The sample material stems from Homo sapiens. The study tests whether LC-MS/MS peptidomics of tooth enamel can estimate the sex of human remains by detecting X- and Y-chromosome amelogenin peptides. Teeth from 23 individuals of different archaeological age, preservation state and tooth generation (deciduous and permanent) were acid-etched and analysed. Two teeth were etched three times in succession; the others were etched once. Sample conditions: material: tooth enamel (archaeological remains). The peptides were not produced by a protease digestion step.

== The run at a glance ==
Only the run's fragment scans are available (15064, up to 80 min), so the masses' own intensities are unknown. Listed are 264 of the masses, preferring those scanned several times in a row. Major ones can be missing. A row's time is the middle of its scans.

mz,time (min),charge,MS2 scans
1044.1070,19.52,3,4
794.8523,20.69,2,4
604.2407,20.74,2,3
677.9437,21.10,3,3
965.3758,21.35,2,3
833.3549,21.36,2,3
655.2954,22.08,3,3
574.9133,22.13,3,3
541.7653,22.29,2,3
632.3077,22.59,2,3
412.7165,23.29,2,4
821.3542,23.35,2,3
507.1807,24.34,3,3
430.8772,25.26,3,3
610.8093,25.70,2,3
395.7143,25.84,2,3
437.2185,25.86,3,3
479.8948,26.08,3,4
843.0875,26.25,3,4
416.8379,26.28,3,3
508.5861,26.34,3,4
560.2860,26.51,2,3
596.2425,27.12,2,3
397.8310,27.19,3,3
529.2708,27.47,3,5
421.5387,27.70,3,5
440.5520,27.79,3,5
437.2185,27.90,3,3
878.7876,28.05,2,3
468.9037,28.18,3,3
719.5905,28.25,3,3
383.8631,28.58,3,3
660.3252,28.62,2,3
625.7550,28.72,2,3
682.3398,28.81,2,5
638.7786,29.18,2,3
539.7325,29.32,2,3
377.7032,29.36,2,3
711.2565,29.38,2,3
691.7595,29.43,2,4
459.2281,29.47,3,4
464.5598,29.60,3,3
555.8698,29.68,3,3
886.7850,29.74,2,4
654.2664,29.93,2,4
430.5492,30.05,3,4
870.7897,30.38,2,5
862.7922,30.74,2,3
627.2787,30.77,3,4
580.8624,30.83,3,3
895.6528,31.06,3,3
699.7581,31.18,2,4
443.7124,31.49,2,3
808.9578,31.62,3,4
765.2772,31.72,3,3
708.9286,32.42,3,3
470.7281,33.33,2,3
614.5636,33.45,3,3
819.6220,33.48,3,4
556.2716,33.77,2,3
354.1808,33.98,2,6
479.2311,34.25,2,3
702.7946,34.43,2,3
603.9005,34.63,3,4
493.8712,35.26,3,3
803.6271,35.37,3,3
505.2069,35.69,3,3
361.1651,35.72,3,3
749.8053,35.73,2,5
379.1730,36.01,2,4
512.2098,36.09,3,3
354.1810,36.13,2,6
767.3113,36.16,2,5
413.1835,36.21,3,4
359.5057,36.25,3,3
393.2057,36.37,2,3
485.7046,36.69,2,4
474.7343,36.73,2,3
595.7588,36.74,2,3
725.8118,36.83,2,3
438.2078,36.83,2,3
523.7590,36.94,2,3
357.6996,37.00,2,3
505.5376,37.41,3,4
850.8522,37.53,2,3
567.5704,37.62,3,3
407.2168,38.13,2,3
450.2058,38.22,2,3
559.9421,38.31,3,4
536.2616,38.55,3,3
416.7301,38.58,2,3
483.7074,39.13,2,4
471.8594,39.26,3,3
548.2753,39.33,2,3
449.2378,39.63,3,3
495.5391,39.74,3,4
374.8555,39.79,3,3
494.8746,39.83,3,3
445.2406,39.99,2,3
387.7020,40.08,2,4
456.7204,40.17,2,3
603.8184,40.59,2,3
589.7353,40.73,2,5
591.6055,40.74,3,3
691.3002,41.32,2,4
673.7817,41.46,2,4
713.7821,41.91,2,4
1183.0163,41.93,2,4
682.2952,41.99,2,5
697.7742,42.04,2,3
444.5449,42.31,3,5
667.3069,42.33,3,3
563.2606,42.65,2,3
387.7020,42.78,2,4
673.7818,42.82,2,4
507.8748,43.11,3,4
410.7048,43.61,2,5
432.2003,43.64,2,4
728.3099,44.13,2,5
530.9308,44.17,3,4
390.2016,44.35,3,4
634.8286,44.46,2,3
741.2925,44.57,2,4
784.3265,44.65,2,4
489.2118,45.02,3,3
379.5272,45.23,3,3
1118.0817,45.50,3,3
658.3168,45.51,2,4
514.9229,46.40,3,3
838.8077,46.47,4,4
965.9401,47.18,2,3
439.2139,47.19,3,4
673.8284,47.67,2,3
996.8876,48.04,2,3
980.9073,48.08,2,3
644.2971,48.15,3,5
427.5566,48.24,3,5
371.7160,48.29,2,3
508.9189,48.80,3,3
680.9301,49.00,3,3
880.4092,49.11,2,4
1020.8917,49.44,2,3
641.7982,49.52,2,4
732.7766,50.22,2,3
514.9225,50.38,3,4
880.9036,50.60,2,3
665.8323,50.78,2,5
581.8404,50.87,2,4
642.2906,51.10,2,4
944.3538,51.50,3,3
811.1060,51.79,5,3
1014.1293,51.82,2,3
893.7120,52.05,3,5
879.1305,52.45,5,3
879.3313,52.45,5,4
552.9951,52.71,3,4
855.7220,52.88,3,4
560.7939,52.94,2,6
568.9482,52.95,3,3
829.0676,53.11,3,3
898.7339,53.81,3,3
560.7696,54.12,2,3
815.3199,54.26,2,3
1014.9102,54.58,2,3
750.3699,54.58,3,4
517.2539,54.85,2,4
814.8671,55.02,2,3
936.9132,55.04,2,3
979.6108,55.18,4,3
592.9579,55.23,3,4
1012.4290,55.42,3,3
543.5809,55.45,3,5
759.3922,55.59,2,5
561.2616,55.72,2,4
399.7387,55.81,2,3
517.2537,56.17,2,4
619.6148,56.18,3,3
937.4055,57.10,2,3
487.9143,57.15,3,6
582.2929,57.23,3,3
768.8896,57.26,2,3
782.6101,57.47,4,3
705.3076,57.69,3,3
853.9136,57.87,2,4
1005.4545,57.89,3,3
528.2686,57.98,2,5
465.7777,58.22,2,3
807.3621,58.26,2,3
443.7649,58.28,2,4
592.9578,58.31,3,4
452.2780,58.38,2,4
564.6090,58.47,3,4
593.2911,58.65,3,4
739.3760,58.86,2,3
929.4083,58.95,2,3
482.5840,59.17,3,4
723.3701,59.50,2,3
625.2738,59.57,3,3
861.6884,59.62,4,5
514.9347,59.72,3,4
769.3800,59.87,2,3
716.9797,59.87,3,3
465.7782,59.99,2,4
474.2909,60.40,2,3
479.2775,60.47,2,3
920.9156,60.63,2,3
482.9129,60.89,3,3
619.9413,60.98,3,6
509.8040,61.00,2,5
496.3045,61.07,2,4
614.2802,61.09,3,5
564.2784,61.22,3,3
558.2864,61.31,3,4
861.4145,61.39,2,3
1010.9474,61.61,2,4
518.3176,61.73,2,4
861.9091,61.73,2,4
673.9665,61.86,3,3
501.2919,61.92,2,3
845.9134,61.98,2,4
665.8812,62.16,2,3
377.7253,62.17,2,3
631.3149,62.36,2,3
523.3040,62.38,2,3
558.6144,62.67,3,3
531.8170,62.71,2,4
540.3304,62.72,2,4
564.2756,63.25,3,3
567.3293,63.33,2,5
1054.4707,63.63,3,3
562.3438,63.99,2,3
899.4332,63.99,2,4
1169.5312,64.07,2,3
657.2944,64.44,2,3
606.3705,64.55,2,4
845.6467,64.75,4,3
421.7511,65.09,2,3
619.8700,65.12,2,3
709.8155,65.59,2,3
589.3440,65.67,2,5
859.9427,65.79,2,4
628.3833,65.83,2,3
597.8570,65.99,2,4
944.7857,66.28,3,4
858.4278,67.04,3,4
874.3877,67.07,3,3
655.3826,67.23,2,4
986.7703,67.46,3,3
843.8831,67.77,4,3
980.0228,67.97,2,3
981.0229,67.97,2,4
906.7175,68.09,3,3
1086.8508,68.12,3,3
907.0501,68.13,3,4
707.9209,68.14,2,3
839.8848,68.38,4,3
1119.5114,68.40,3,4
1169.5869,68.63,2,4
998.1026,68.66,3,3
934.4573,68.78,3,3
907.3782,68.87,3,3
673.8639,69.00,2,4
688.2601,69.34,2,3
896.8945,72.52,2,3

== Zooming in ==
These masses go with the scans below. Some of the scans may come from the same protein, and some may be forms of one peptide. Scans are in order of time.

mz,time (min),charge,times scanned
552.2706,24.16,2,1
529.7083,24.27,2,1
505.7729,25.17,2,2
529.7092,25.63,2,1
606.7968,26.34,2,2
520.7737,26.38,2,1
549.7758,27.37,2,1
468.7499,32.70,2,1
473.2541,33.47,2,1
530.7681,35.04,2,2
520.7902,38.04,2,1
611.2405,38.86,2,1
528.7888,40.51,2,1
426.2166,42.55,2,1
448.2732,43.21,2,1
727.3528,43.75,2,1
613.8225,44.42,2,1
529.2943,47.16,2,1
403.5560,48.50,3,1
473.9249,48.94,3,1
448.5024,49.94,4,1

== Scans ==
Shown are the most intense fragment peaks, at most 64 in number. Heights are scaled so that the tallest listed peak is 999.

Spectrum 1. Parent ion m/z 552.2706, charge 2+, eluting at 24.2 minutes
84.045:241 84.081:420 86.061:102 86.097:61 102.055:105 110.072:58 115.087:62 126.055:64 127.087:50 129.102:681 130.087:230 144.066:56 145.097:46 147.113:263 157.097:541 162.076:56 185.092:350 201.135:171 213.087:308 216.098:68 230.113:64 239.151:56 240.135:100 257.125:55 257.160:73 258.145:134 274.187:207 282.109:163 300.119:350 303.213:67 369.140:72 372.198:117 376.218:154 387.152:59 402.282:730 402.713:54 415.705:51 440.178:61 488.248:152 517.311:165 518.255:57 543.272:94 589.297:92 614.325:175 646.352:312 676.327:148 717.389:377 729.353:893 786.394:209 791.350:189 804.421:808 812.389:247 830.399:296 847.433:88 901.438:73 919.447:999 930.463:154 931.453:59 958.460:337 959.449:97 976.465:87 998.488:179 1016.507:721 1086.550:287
Peak identities: 84.045 is E-H2O immonium, 84.081 is K-NH3 immonium, 102.055 is E immonium, 129.102 is y1-H2O, 130.087 is y1-NH3, 147.113 is y1, 157.097 is a2, 185.092 is b2, 213.087 is internal PD, 282.109 is b3-H2O, 300.119 is b3, 303.213 is y2, 369.140 is b4-H2O, 387.152 is b4, 402.282 is y3, 402.713 is y7^2, 440.178 is b5-H2O, 517.311 is y4, 646.352 is y5, 717.389 is y6, 804.421 is y7, 901.438 is y8-H2O, 919.447 is y8, 998.488 is y9-H2O, 1016.507 is y9
ID: SPDSAEDVRK (0.99)
Protein: Alpha-2-HS-glycoprotein (AHSG, P02765)

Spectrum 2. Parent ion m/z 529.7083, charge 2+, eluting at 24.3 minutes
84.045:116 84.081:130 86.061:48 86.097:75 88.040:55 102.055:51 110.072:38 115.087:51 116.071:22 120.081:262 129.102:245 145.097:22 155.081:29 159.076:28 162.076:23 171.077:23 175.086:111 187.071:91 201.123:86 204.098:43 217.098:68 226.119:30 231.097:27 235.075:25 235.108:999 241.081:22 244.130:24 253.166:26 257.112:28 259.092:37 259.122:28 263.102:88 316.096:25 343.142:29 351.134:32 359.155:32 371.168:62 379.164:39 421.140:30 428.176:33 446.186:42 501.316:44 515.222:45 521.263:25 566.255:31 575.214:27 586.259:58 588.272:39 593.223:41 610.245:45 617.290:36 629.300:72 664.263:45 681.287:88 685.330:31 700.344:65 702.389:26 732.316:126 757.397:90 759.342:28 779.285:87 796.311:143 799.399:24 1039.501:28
Peak identities: 84.045 is Q-NH3 immonium, 84.081 is K-NH3 immonium, 88.040 is a1, 120.081 is F immonium, 187.071 is y2-NH3, 204.098 is y2, 235.075 is internal SM(+15.99), 235.108 is a2, 244.130 is internal DK, 263.102 is b2, 351.134 is y3, 359.155 is internal DDK, 421.140 is y4-NH3, 446.186 is internal DDKS, 566.255 is y5, 617.290 is y6-CH4SO, 664.263 is y6-NH3, 681.287 is y6, 732.316 is y7-CH4SO, 779.285 is y7-NH3, 796.311 is y7
ID: DFDDKSM(+15.99)QG (0.99)
Protein: Dentin sialophosphoprotein (DSPP, Q9NZW4)

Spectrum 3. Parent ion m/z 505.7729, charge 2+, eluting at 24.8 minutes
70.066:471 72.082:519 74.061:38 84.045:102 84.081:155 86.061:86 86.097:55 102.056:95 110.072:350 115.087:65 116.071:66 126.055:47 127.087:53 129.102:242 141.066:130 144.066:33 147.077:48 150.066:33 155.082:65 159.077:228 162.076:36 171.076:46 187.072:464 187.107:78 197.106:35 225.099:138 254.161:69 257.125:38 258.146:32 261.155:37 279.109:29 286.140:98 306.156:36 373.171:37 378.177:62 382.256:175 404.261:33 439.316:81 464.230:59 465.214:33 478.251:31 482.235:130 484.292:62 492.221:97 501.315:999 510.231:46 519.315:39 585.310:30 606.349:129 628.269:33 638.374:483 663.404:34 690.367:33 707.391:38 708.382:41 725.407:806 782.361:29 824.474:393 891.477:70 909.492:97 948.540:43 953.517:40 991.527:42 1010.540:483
Peak identities: 70.066 is P immonium, 72.082 is V immonium, 74.061 is T immonium, 84.045 is E-H2O immonium, 84.081 is K-NH3 immonium, 102.056 is y1-H2O, 110.072 is H immonium, 159.077 is a2, 187.072 is b2, 187.107 is internal VS, 225.099 is internal SH, 254.161 is internal PR, 258.146 is a3, 286.140 is b3, 373.171 is b4, 382.256 is internal PRK, 404.261 is y3, 478.251 is internal SHPR, 482.235 is a5, 484.292 is y4-NH3, 492.221 is b5-H2O, 501.315 is y4, 510.231 is b5, 519.315 is internal HPRK, 638.374 is y5, 707.391 is y6-H2O, 708.382 is y6-NH3, 725.407 is y6, 824.474 is y7, 891.477 is b8, 953.517 is y8, 1010.540 is parent
ID: GEVSHPRKT (0.99)
Protein: Alpha-2-HS-glycoprotein (AHSG, P02765)

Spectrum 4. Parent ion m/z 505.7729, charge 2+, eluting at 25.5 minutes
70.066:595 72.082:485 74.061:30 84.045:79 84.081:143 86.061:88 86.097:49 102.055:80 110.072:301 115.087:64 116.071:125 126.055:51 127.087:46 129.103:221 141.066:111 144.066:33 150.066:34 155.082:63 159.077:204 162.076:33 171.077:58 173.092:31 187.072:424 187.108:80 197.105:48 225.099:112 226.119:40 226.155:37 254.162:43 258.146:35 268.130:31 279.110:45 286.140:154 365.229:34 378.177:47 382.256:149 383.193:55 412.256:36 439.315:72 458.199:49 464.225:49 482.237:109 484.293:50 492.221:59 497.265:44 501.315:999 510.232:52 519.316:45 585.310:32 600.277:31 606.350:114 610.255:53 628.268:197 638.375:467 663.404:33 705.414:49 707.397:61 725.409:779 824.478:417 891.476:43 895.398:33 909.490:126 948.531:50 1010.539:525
Same precursor as scan 3. Shared peaks include that scan's b2, b3, b5, b8, y4, y5, y6 and y7.
Peak identities: 70.066 is P immonium, 72.082 is V immonium, 74.061 is T immonium, 84.045 is E-H2O immonium, 84.081 is K-NH3 immonium, 102.055 is y1-H2O, 110.072 is H immonium, 159.077 is a2, 187.072 is b2, 187.108 is internal VS, 197.105 is internal SH-CO, 225.099 is internal SH, 254.162 is internal PR, 258.146 is a3, 268.130 is b3-H2O, 286.140 is b3, 382.256 is internal PRK, 482.237 is a5, 484.293 is y4-NH3, 492.221 is b5-H2O, 497.265 is parent-NH3^2, 501.315 is y4, 510.232 is b5, 519.316 is internal HPRK, 638.375 is y5, 707.397 is y6-H2O, 725.409 is y6, 824.478 is y7, 891.476 is b8, 1010.539 is parent
ID: GEVSHPRKT (0.99)
Protein: Alpha-2-HS-glycoprotein (AHSG, P02765)

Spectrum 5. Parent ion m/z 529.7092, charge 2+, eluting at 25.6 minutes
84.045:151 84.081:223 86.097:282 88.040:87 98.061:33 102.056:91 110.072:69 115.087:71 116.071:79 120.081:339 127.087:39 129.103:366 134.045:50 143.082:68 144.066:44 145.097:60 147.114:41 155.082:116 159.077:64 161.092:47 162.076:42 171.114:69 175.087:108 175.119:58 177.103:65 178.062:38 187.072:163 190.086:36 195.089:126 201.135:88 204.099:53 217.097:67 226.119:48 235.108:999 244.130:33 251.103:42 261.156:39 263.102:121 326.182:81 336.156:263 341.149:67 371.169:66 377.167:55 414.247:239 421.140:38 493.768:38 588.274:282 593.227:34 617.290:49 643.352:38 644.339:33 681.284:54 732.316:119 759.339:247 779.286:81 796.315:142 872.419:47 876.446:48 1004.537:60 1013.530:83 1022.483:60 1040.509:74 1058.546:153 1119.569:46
The same precursor as scan 2. Shared peaks include that scan's b2, y2, y6 and y7.
Peak identities: 84.045 is Q-NH3 immonium, 84.081 is K-NH3 immonium, 88.040 is a1, 120.081 is F immonium, 187.072 is y2-NH3, 204.099 is y2, 235.108 is a2, 263.102 is b2, 341.149 is y6^2, 421.140 is y4-NH3, 617.290 is y6-CH4SO, 681.284 is y6, 732.316 is y7-CH4SO, 779.286 is y7-NH3, 796.315 is y7
ID: DFDDKSM(+15.99)QG (0.90)
Protein: Dentin sialophosphoprotein (DSPP, Q9NZW4)

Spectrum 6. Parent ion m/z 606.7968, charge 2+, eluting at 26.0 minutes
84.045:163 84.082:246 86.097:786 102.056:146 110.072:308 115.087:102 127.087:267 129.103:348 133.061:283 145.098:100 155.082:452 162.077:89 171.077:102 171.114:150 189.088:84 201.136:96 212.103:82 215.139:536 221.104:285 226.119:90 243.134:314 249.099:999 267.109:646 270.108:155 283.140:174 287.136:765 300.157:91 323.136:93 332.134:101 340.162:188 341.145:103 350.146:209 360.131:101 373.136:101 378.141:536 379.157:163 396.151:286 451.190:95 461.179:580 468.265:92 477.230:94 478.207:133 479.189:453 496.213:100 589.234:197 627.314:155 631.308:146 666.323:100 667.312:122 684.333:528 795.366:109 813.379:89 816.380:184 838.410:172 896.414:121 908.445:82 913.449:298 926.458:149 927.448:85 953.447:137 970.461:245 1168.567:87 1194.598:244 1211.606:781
Peak identities: 84.045 is E-H2O immonium, 84.082 is K-NH3 immonium, 86.097 is L/I immonium, 102.056 is E immonium, 133.061 is y1, 212.103 is internal GPG, 215.139 is a2, 243.134 is b2, 270.108 is y3-NH3, 283.140 is internal PGQ, 287.136 is y3, 300.157 is b3, 340.162 is internal GPGQ, 341.145 is internal EGPG, 627.314 is internal PGQKSE, 631.308 is y6, 816.380 is y8, 896.414 is y9-NH3, 908.445 is b9-H2O, 926.458 is b9, 970.461 is y10
ID: IEGPGQKSEPGN (0.99)
Protein: Dentin sialophosphoprotein (DSPP, Q9NZW4)

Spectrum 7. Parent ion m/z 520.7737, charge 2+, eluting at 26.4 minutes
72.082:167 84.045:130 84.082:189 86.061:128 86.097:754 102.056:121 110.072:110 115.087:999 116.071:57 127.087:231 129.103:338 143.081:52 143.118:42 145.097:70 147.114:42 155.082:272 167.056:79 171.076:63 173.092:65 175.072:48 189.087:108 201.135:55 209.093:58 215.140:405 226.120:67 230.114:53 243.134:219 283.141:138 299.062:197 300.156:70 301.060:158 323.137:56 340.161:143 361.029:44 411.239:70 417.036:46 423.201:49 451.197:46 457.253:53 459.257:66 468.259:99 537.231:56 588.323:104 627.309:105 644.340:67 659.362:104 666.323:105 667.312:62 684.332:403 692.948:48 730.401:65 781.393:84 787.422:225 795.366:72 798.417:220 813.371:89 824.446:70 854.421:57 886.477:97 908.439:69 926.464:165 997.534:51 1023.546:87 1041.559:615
Relative to scan 6, this peptide measures about 172.05 Da lighter. The peaks in common include that scan's b2, b3 and b9. Moved by the same mass: that scan's y3 to 115.087 (y1 here), y6 to 459.257 (y4 here), y8 to 644.340 (y6 here), y10 to 798.417 (y8 here).
Peak identities: 84.045 is E-H2O immonium, 84.082 is K-NH3 immonium, 86.097 is L/I immonium, 102.056 is E immonium, 115.087 is y1, 215.140 is a2, 226.120 is y2-H2O, 243.134 is b2, 283.141 is internal PGQ, 300.156 is b3, 340.161 is internal GPGQ, 411.239 is internal PGQK, 459.257 is y4, 627.309 is y6-NH3, 644.340 is y6, 781.393 is y8-NH3, 798.417 is y8, 908.439 is b9-H2O, 926.464 is b9
ID: IEGPGQKSEP-(-0.98) (0.99)
Protein: Dentin sialophosphoprotein (DSPP, Q9NZW4)

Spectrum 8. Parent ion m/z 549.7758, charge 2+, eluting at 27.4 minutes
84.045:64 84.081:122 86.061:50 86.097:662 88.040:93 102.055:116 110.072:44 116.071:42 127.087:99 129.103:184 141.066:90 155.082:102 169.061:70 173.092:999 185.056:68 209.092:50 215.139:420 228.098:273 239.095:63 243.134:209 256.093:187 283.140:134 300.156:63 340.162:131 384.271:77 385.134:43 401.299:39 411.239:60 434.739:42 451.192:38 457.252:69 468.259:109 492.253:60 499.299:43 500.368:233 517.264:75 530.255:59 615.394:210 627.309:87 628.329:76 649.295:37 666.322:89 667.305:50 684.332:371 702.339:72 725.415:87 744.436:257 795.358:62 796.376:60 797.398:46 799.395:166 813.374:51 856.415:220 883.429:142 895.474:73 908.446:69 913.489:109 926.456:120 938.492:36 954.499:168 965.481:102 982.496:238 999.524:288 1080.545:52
Compared with scan 6, the neutral mass is about 114.04 Da lighter. The peaks in common include scan 6's b2, b3 and b9. Moved by the same mass: that scan's y3 to 173.092 (y2 here), y6 to 517.264 (y5 here), y8 to 702.339 (y7 here), y10 to 856.415 (y9 here).
Peak identities: 84.045 is E-H2O immonium, 84.081 is K-NH3 immonium, 86.097 is L/I immonium, 102.055 is E immonium, 155.082 is y2-H2O, 173.092 is y2, 215.139 is a2, 243.134 is b2, 283.140 is internal PGQ, 300.156 is b3, 340.162 is internal GPGQ, 517.264 is y5, 627.309 is y6-H2O, 684.332 is y7-H2O, 702.339 is y7, 799.395 is y8, 856.415 is y9, 908.446 is b9-H2O, 926.456 is b9
ID: IEGPGQKSEPG (0.99)
Protein: Dentin sialophosphoprotein (DSPP, Q9NZW4)

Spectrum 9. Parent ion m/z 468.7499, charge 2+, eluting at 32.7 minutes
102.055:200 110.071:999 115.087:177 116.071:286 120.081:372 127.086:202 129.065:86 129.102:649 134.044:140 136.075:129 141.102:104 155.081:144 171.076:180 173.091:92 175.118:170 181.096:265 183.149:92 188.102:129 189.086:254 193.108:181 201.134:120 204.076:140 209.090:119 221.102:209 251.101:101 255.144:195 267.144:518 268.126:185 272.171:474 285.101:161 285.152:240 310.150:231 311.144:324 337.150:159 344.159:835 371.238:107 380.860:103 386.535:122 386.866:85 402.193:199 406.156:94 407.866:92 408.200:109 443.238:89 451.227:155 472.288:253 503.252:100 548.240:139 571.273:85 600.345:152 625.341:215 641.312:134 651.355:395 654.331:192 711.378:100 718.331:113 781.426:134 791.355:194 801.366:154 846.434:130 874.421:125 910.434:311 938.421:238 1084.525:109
Peak identities: 175.118 is y1, 181.096 is a2, 209.090 is b2, 255.144 is y2-NH3, 272.171 is y2, 337.150 is b3, 371.238 is y3, 472.288 is y4, 548.240 is b5-H2O, 600.345 is y5, 711.378 is y6-NH3
ID: (-17.03)-QPQQTVPR (0.99)
Protein: Odontogenic ameloblast-associated protein (ODAM, A1E959)

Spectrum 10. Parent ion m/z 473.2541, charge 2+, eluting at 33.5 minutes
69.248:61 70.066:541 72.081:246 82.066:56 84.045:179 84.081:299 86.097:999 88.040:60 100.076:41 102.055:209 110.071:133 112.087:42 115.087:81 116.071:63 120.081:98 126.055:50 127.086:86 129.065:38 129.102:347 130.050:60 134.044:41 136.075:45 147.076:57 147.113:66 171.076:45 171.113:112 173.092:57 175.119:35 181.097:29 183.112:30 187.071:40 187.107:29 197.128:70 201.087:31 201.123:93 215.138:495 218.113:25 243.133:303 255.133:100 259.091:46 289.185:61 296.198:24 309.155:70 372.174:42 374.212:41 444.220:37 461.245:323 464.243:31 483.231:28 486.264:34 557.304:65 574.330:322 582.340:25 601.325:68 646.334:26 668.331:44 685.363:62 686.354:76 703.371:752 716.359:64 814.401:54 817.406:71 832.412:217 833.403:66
Peak identities: 84.045 is E-H2O immonium, 86.097 is L/I immonium, 102.055 is E immonium, 112.087 is R-NH3 immonium, 129.065 is y1-H2O, 130.050 is y1-NH3, 147.076 is y1, 183.112 is internal IS-H2O, 201.087 is y2-NH3, 201.123 is internal IS, 215.138 is a2, 218.113 is y2, 243.133 is b2, 259.091 is internal EE, 372.174 is b3, 374.212 is y3, 444.220 is y4-NH3, 461.245 is y4, 464.243 is parent-H2O^2, 486.264 is internal EISR, 557.304 is y5-NH3, 574.330 is y5, 685.363 is y6-H2O, 703.371 is y6, 814.401 is y7-H2O, 832.412 is y7
ID: LEEISRAQ (0.99)
Protein: Alpha-2-HS-glycoprotein (AHSG, P02765)

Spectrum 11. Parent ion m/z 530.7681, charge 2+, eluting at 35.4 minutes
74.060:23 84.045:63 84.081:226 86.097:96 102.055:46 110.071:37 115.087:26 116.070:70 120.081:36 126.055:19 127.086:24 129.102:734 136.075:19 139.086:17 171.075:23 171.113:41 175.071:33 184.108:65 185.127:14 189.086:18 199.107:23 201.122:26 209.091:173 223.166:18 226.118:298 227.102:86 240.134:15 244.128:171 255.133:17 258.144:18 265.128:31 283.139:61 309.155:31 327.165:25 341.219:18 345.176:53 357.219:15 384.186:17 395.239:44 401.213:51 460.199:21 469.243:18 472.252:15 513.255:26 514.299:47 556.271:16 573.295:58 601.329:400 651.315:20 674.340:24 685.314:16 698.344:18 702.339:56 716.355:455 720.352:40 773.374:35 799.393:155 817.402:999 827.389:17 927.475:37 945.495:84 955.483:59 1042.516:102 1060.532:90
Peak identities: 74.060 is T immonium, 84.045 is E-H2O immonium, 84.081 is K-NH3 immonium, 86.097 is L/I immonium, 102.055 is E immonium, 116.070 is y1, 201.122 is internal SL, 226.118 is b2-H2O, 227.102 is b2-NH3, 244.128 is b2, 327.165 is b3-H2O, 345.176 is b3, 384.186 is y3-NH3, 401.213 is y3, 460.199 is b4, 472.252 is internal DSLR, 514.299 is y4, 601.329 is y5, 698.344 is y6-H2O, 716.355 is y6, 799.393 is b7-NH3, 817.402 is y7, 945.495 is y8
ID: DKTDSLREP (0.99)
Protein: Odontogenic ameloblast-associated protein (ODAM, A1E959)

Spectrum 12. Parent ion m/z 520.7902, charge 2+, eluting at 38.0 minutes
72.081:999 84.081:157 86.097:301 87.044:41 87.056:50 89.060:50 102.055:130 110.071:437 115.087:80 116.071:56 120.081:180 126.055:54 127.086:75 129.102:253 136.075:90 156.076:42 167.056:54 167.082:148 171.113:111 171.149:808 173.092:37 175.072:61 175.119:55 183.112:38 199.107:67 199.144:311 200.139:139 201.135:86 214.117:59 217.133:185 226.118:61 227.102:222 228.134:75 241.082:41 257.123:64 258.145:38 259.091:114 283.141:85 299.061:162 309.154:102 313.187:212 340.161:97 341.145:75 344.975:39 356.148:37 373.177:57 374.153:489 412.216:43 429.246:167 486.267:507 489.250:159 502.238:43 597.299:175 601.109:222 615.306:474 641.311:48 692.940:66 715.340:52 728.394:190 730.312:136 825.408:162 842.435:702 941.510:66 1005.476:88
Peak identities: 72.081 is V immonium, 84.081 is K-NH3 immonium, 86.097 is L/I immonium, 87.056 is N immonium, 102.055 is E immonium, 129.102 is y1-H2O, 171.149 is a2, 199.144 is b2, 200.139 is internal NI-CO, 214.117 is internal VN, 228.134 is internal NI, 258.145 is y2-NH3, 283.141 is internal PGQ, 313.187 is b3, 340.161 is internal GPGQ, 341.145 is internal EGPG, 412.216 is y4-NH3, 429.246 is y4, 486.267 is y5, 597.299 is y6-H2O, 615.306 is y6, 728.394 is y7, 825.408 is y8-NH3, 842.435 is y8, 941.510 is y9
ID: VVNIEGPGQK (0.99)
Protein: Dentin sialophosphoprotein (DSPP, Q9NZW4)

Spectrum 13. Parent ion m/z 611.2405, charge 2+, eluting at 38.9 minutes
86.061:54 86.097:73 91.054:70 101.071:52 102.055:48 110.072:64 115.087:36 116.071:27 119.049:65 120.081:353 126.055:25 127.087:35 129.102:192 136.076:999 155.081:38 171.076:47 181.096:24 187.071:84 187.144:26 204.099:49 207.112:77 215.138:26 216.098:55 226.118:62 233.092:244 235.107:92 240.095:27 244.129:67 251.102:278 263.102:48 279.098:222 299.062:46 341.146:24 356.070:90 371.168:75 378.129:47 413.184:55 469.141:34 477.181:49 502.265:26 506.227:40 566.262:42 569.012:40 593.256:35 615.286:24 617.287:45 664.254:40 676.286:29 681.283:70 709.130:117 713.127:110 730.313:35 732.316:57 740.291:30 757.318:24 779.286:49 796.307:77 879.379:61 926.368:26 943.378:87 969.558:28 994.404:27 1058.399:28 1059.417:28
Compared with scan 5, this peptide measures about 163.06 Da heavier. Recurring here: scan 5's y2, y6, y6^2 and y7.
Peak identities: 101.071 is Q immonium, 120.081 is F immonium, 136.076 is Y immonium, 187.071 is y2-NH3, 204.099 is y2, 235.107 is internal DF-CO, 244.129 is internal DK, 251.102 is a2, 263.102 is internal DF, 279.098 is b2, 341.146 is y6^2, 378.129 is internal DFD, 566.262 is y5, 617.287 is y6-CH4SO, 664.254 is y6-NH3, 681.283 is y6, 732.316 is y7-CH4SO, 779.286 is y7-NH3, 796.307 is y7, 879.379 is y8-CH4SO, 926.368 is y8-NH3, 943.378 is y8, 994.404 is y9-CH4SO, 1058.399 is y9
ID: YDFDDKSM(+15.99)QG (0.99)
Protein: Dentin sialophosphoprotein (DSPP, Q9NZW4)

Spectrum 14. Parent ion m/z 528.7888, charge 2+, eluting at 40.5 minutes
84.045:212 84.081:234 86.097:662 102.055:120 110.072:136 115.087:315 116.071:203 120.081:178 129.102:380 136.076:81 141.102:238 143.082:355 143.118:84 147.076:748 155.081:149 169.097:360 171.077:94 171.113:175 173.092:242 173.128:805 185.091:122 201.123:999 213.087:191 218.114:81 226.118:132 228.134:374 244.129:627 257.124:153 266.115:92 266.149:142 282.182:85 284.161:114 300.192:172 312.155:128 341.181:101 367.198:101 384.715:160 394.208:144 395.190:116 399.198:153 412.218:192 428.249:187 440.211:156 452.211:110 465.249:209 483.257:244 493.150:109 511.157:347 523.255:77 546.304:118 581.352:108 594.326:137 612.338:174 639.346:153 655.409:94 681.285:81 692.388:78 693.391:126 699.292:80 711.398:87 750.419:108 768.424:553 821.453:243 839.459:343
Peak identities: 84.045 is Q-NH3 immonium, 147.076 is y2, 173.128 is a2, 201.123 is b2, 218.114 is y3, 226.118 is internal SVG-H2O, 228.134 is internal VGA, 244.129 is internal SVG, 266.149 is internal PSV-H2O, 282.182 is b3-H2O, 284.161 is internal PSV, 300.192 is b3, 341.181 is internal PSVG, 412.218 is internal VQPS, 428.249 is b4, 483.257 is internal PSVGAA, 594.326 is b6-H2O, 612.338 is b6, 693.391 is b7-H2O, 711.398 is b7, 750.419 is b8-H2O, 768.424 is b8, 821.453 is b9-H2O, 839.459 is b9
ID: TVVQPSVGAAAG (0.99)
Protein: Alpha-2-HS-glycoprotein (AHSG, P02765)

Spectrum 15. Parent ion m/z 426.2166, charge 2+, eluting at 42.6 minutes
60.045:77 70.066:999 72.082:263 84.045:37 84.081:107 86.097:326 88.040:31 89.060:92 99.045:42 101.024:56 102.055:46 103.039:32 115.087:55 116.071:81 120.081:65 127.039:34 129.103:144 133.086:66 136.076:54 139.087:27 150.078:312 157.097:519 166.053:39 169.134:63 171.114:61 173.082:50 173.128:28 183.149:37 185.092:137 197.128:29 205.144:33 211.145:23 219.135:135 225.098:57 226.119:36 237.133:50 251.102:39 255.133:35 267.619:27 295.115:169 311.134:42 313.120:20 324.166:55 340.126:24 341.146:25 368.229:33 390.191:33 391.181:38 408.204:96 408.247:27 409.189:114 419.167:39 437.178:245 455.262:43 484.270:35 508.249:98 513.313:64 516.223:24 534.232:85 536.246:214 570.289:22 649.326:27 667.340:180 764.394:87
Peak identities: 60.045 is a1, 70.066 is P immonium, 72.082 is V immonium, 86.097 is L/I immonium, 88.040 is D immonium, 157.097 is a2, 185.092 is b2, 225.098 is internal SH, 237.133 is internal HV, 311.134 is b6^2, 324.166 is internal SHV, 340.126 is internal DSH, 368.229 is y3, 437.178 is internal PDSH, 455.262 is y4, 534.232 is internal PPDSH, 536.246 is internal PDSHV, 570.289 is y5, 649.326 is y6-H2O, 667.340 is y6, 764.394 is y7
ID: SPPDSHVL (0.99)
Protein: Alpha-2-HS-glycoprotein (AHSG, P02765)

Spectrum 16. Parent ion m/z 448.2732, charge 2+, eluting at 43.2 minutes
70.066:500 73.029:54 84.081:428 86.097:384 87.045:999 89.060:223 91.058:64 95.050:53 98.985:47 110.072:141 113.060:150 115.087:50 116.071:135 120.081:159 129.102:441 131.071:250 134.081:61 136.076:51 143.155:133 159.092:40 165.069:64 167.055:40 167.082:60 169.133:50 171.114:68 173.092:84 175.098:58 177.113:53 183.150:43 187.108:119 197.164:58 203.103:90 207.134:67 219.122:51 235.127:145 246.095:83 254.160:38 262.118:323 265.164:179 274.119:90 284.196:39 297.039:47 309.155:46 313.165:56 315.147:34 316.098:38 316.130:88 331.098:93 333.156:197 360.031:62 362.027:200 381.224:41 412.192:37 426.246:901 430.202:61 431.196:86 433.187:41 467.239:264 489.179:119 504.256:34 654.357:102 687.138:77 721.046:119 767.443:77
Peak identities: 70.066 is P immonium, 84.081 is K-NH3 immonium, 86.097 is L/I immonium, 116.071 is y1, 173.092 is y2, 426.246 is y4, 654.357 is y6, 767.443 is y7
ID: KILDPRGP (0.98)
Protein: Pigment epithelium-derived factor (SERPINF1, P36955)

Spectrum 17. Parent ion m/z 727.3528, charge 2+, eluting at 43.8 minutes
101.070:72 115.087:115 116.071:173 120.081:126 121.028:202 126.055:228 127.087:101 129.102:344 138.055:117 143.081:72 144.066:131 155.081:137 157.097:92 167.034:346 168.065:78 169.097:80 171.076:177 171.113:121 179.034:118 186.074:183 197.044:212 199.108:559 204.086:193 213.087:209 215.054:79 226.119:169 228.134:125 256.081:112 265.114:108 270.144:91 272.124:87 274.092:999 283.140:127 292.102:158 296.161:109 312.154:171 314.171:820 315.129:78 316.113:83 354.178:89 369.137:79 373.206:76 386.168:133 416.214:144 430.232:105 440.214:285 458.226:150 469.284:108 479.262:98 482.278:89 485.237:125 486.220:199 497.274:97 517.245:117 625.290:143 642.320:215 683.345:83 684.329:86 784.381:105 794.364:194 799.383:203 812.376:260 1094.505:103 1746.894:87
Peak identities: 101.070 is Q immonium, 213.087 is b2, 272.124 is y3-NH3, 312.154 is b3, 440.214 is b4, 625.290 is y8-NH3, 642.320 is y8, 784.381 is a8, 794.364 is b8-H2O, 812.376 is b8, 1094.505 is b12
ID: PDVQDGSLPAGGAGVN (0.90)
Protein: Amelotin (AMTN, Q6UX39)

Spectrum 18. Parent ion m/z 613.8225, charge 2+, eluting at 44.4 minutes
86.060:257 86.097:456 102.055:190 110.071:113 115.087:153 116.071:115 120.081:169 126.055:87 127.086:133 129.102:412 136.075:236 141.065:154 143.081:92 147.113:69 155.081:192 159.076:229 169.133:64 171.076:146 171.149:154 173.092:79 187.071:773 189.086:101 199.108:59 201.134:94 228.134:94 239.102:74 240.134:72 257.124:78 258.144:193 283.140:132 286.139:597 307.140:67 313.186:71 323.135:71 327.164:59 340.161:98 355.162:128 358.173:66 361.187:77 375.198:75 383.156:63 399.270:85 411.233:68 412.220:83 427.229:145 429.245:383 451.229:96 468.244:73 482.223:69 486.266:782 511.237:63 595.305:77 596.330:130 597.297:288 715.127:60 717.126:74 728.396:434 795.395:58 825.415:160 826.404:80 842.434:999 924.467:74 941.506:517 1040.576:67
Against scan 12, the neutral mass is about 186.06 Da heavier. The peaks in common include scan 12's y4, y5, y7, y8 and y9.
Peak identities: 86.097 is L/I immonium, 102.055 is E immonium, 127.086 is internal GP-CO, 129.102 is y1-H2O, 147.113 is y1, 155.081 is internal GP, 159.076 is a2, 187.071 is b2, 228.134 is internal NI, 258.144 is a3, 283.140 is internal PGQ, 286.139 is b3, 313.186 is internal VVN, 340.161 is internal GPGQ, 411.233 is y4-H2O, 412.220 is y4-NH3, 429.245 is y4, 482.223 is b5-NH3, 486.266 is y5, 595.305 is b6-NH3, 597.297 is y6-H2O, 728.396 is y7, 825.415 is y8-NH3, 842.434 is y8, 941.506 is y9, 1040.576 is y10
ID: GEVVNIEGPGQK (0.99)
Protein: Dentin sialophosphoprotein (DSPP, Q9NZW4)

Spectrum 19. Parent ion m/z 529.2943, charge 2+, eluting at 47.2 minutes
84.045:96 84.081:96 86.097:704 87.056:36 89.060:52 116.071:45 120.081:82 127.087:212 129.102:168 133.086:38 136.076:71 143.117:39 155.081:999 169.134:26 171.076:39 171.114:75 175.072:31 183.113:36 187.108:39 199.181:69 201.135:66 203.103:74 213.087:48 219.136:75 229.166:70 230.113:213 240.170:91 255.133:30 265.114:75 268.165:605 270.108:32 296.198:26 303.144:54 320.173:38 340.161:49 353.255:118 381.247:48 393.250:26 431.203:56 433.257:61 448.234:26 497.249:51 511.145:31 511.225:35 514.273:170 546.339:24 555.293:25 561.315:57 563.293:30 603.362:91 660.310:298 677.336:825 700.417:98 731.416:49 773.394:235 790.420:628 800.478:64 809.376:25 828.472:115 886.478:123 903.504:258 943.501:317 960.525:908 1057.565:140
Peak identities: 84.045 is Q-NH3 immonium, 86.097 is L/I immonium, 87.056 is N immonium, 127.087 is a2, 136.076 is Y immonium, 143.117 is internal GL-CO, 155.081 is b2, 171.114 is internal GL, 213.087 is y2-NH3, 230.113 is y2, 240.170 is a3, 268.165 is b3, 320.173 is internal YR, 340.161 is y3-H2O, 353.255 is a4, 381.247 is b4, 433.257 is internal IYR, 448.234 is internal YRQ, 497.249 is y4-NH3, 514.273 is y4, 546.339 is internal LIYR, 561.315 is internal IYRQ, 660.310 is y5-NH3, 677.336 is y5, 700.417 is b6, 773.394 is y6-NH3, 790.420 is y6, 800.478 is a7, 828.472 is b7, 886.478 is y7-NH3, 903.504 is y7, 943.501 is y8-NH3, 960.525 is y8
ID: PGLIYRQPN (0.99)
Protein: Alpha-2-HS-glycoprotein (AHSG, P02765)

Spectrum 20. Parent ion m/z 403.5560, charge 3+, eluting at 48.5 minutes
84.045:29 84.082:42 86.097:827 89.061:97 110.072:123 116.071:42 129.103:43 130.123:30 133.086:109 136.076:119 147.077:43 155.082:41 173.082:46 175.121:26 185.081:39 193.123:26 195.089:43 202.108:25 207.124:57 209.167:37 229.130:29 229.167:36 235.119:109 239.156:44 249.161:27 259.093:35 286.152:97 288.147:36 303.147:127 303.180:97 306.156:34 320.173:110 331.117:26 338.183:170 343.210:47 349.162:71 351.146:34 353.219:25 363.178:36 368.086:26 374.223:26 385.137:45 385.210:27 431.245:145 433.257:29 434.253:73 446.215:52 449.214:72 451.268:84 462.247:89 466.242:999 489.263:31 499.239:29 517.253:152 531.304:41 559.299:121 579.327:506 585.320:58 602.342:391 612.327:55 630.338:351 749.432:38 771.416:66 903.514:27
Peak identities: 84.045 is Q-NH3 immonium, 86.097 is L/I immonium, 110.072 is H immonium, 136.076 is Y immonium, 147.077 is y1, 155.082 is internal GP, 195.089 is internal HG, 207.124 is internal PH-CO, 235.119 is internal PH, 286.152 is y2-NH3, 288.147 is b3-H2O, 303.180 is y2, 306.156 is b3, 320.173 is internal YR, 349.162 is internal HGPG, 363.178 is b4, 433.257 is internal IYR, 446.215 is internal PHGPG, 449.214 is y3-NH3, 466.242 is y3, 499.239 is b6-H2O, 517.253 is b6, 559.299 is internal PHGPGL, 579.327 is y4, 602.342 is a7, 612.327 is b7-H2O, 630.338 is b7, 749.432 is y6, 903.514 is y8
ID: APHGPGLIYRQ (0.99)
Protein: Alpha-2-HS-glycoprotein (AHSG, P02765)

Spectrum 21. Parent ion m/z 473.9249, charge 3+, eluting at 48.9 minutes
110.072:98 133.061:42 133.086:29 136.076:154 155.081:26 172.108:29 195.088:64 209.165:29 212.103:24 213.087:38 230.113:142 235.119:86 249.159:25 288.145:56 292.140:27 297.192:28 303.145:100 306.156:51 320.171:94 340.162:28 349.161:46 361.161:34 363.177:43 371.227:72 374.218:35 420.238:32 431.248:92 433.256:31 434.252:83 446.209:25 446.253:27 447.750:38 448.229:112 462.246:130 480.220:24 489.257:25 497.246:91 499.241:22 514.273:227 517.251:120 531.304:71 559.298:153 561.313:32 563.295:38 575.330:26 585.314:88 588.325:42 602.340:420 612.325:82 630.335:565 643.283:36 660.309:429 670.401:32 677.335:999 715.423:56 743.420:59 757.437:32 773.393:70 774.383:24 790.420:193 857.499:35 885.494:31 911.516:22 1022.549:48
Compared with scan 20, the neutral mass is about 211.11 Da heavier. Recurring here: scan 20's b3, b4, b6 and b7. Shifted by that mass: scan 20's y3 to 677.335 (y5 here), y4 to 790.420 (y6 here).
Peak identities: 110.072 is H immonium, 133.061 is y1, 136.076 is Y immonium, 155.081 is internal GP, 195.088 is internal HG, 212.103 is y2-H2O, 213.087 is y2-NH3, 230.113 is y2, 235.119 is internal PH, 288.145 is b3-H2O, 292.140 is internal PHG, 306.156 is b3, 320.171 is internal YR, 340.162 is y3-H2O, 349.161 is internal HGPG, 363.177 is b4, 433.256 is internal IYR, 448.229 is internal YRQ, 489.257 is a6, 497.246 is y4-NH3, 499.241 is b6-H2O, 514.273 is y4, 517.251 is b6, 559.298 is internal PHGPGL, 561.313 is internal IYRQ, 602.340 is a7, 612.325 is b7-H2O, 630.335 is b7, 660.309 is y5-NH3, 677.335 is y5, 715.423 is a8, 743.420 is b8, 773.393 is y6-NH3, 790.420 is y6
ID: APHGPGLIYRQPN (0.90)
Protein: Alpha-2-HS-glycoprotein (AHSG, P02765)

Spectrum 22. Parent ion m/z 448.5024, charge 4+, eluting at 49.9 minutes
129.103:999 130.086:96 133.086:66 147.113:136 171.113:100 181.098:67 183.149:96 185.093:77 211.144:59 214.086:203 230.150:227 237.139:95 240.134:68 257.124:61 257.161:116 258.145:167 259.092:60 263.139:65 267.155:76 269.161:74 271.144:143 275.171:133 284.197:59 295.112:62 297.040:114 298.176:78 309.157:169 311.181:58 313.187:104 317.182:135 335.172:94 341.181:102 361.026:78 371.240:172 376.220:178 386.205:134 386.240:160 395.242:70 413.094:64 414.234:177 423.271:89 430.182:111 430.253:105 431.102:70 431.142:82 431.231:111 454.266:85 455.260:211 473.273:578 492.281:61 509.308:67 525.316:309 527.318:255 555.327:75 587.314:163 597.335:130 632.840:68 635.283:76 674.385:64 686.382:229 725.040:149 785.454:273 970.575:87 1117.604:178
Peak identities: 129.103 is y1-H2O, 130.086 is y1-NH3, 147.113 is y1, 183.149 is internal PL-CO, 185.093 is internal SP, 211.144 is internal PL, 230.150 is b2, 237.139 is y4^2, 257.161 is y2-H2O, 258.145 is y2-NH3, 275.171 is y2, 295.112 is internal FM(+15.99), 298.176 is internal SPL, 313.187 is internal KSP, 317.182 is b3, 376.220 is y3, 386.240 is a4, 414.234 is b4, 455.260 is y4-H2O, 473.273 is y4, 492.281 is y13^3, 509.308 is b5-H2O, 527.318 is b5, 587.314 is y5, 632.840 is y11^2, 674.385 is b6, 686.382 is y6, 785.454 is y7, 970.575 is y9, 1117.604 is y10
ID: TKSPLFM(+15.99)GKVVNPTQK (0.99)
Protein: Alpha-1-antitrypsin (SERPINA1, P01009)

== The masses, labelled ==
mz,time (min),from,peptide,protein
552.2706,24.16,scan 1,SPDSAEDVRK,AHSG
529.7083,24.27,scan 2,DFDDKSM(+15.99)QG,DSPP
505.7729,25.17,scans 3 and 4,GEVSHPRKT,AHSG
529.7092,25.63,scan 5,DFDDKSM(+15.99)QG,DSPP
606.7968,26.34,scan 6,IEGPGQKSEPGN,DSPP
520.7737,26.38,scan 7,IEGPGQKSEP-(-0.98),DSPP
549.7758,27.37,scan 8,IEGPGQKSEPG,DSPP
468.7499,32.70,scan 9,(-17.03)-QPQQTVPR,ODAM
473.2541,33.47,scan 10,LEEISRAQ,AHSG
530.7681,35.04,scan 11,DKTDSLREP,ODAM
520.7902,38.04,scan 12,VVNIEGPGQK,DSPP
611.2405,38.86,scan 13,YDFDDKSM(+15.99)QG,DSPP
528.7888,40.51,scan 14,TVVQPSVGAAAG,AHSG
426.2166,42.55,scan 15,SPPDSHVL,AHSG
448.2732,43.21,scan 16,KILDPRGP,SERPINF1
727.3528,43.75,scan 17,PDVQDGSLPAGGAGVN,AMTN
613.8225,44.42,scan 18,GEVVNIEGPGQK,DSPP
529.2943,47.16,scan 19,PGLIYRQPN,AHSG
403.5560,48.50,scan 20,APHGPGLIYRQ,AHSG
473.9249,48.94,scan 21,APHGPGLIYRQPN,AHSG
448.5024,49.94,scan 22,TKSPLFM(+15.99)GKVVNPTQK,SERPINA1

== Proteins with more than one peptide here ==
- Scans 1, 3, 4, 10, 14, 15, 19, 20 and 21: 8 peptides of Alpha-2-HS-glycoprotein (AHSG, P02765). These scans cover residues 19-31, 135-144, 182-189, 293-300, 331-339 and 341-352 of its 367 residues.
- Scans 2, 5, 6, 7, 8, 12, 13 and 18: 7 peptides of Dentin sialophosphoprotein (DSPP, Q9NZW4). These scans cover residues 418-434 and 453-462 of its 1301 residues.
- Scans 9 and 11: 2 peptides of Odontogenic ameloblast-associated protein (ODAM, A1E959). These scans cover residues 156-163 and 271-279 of its 279 residues.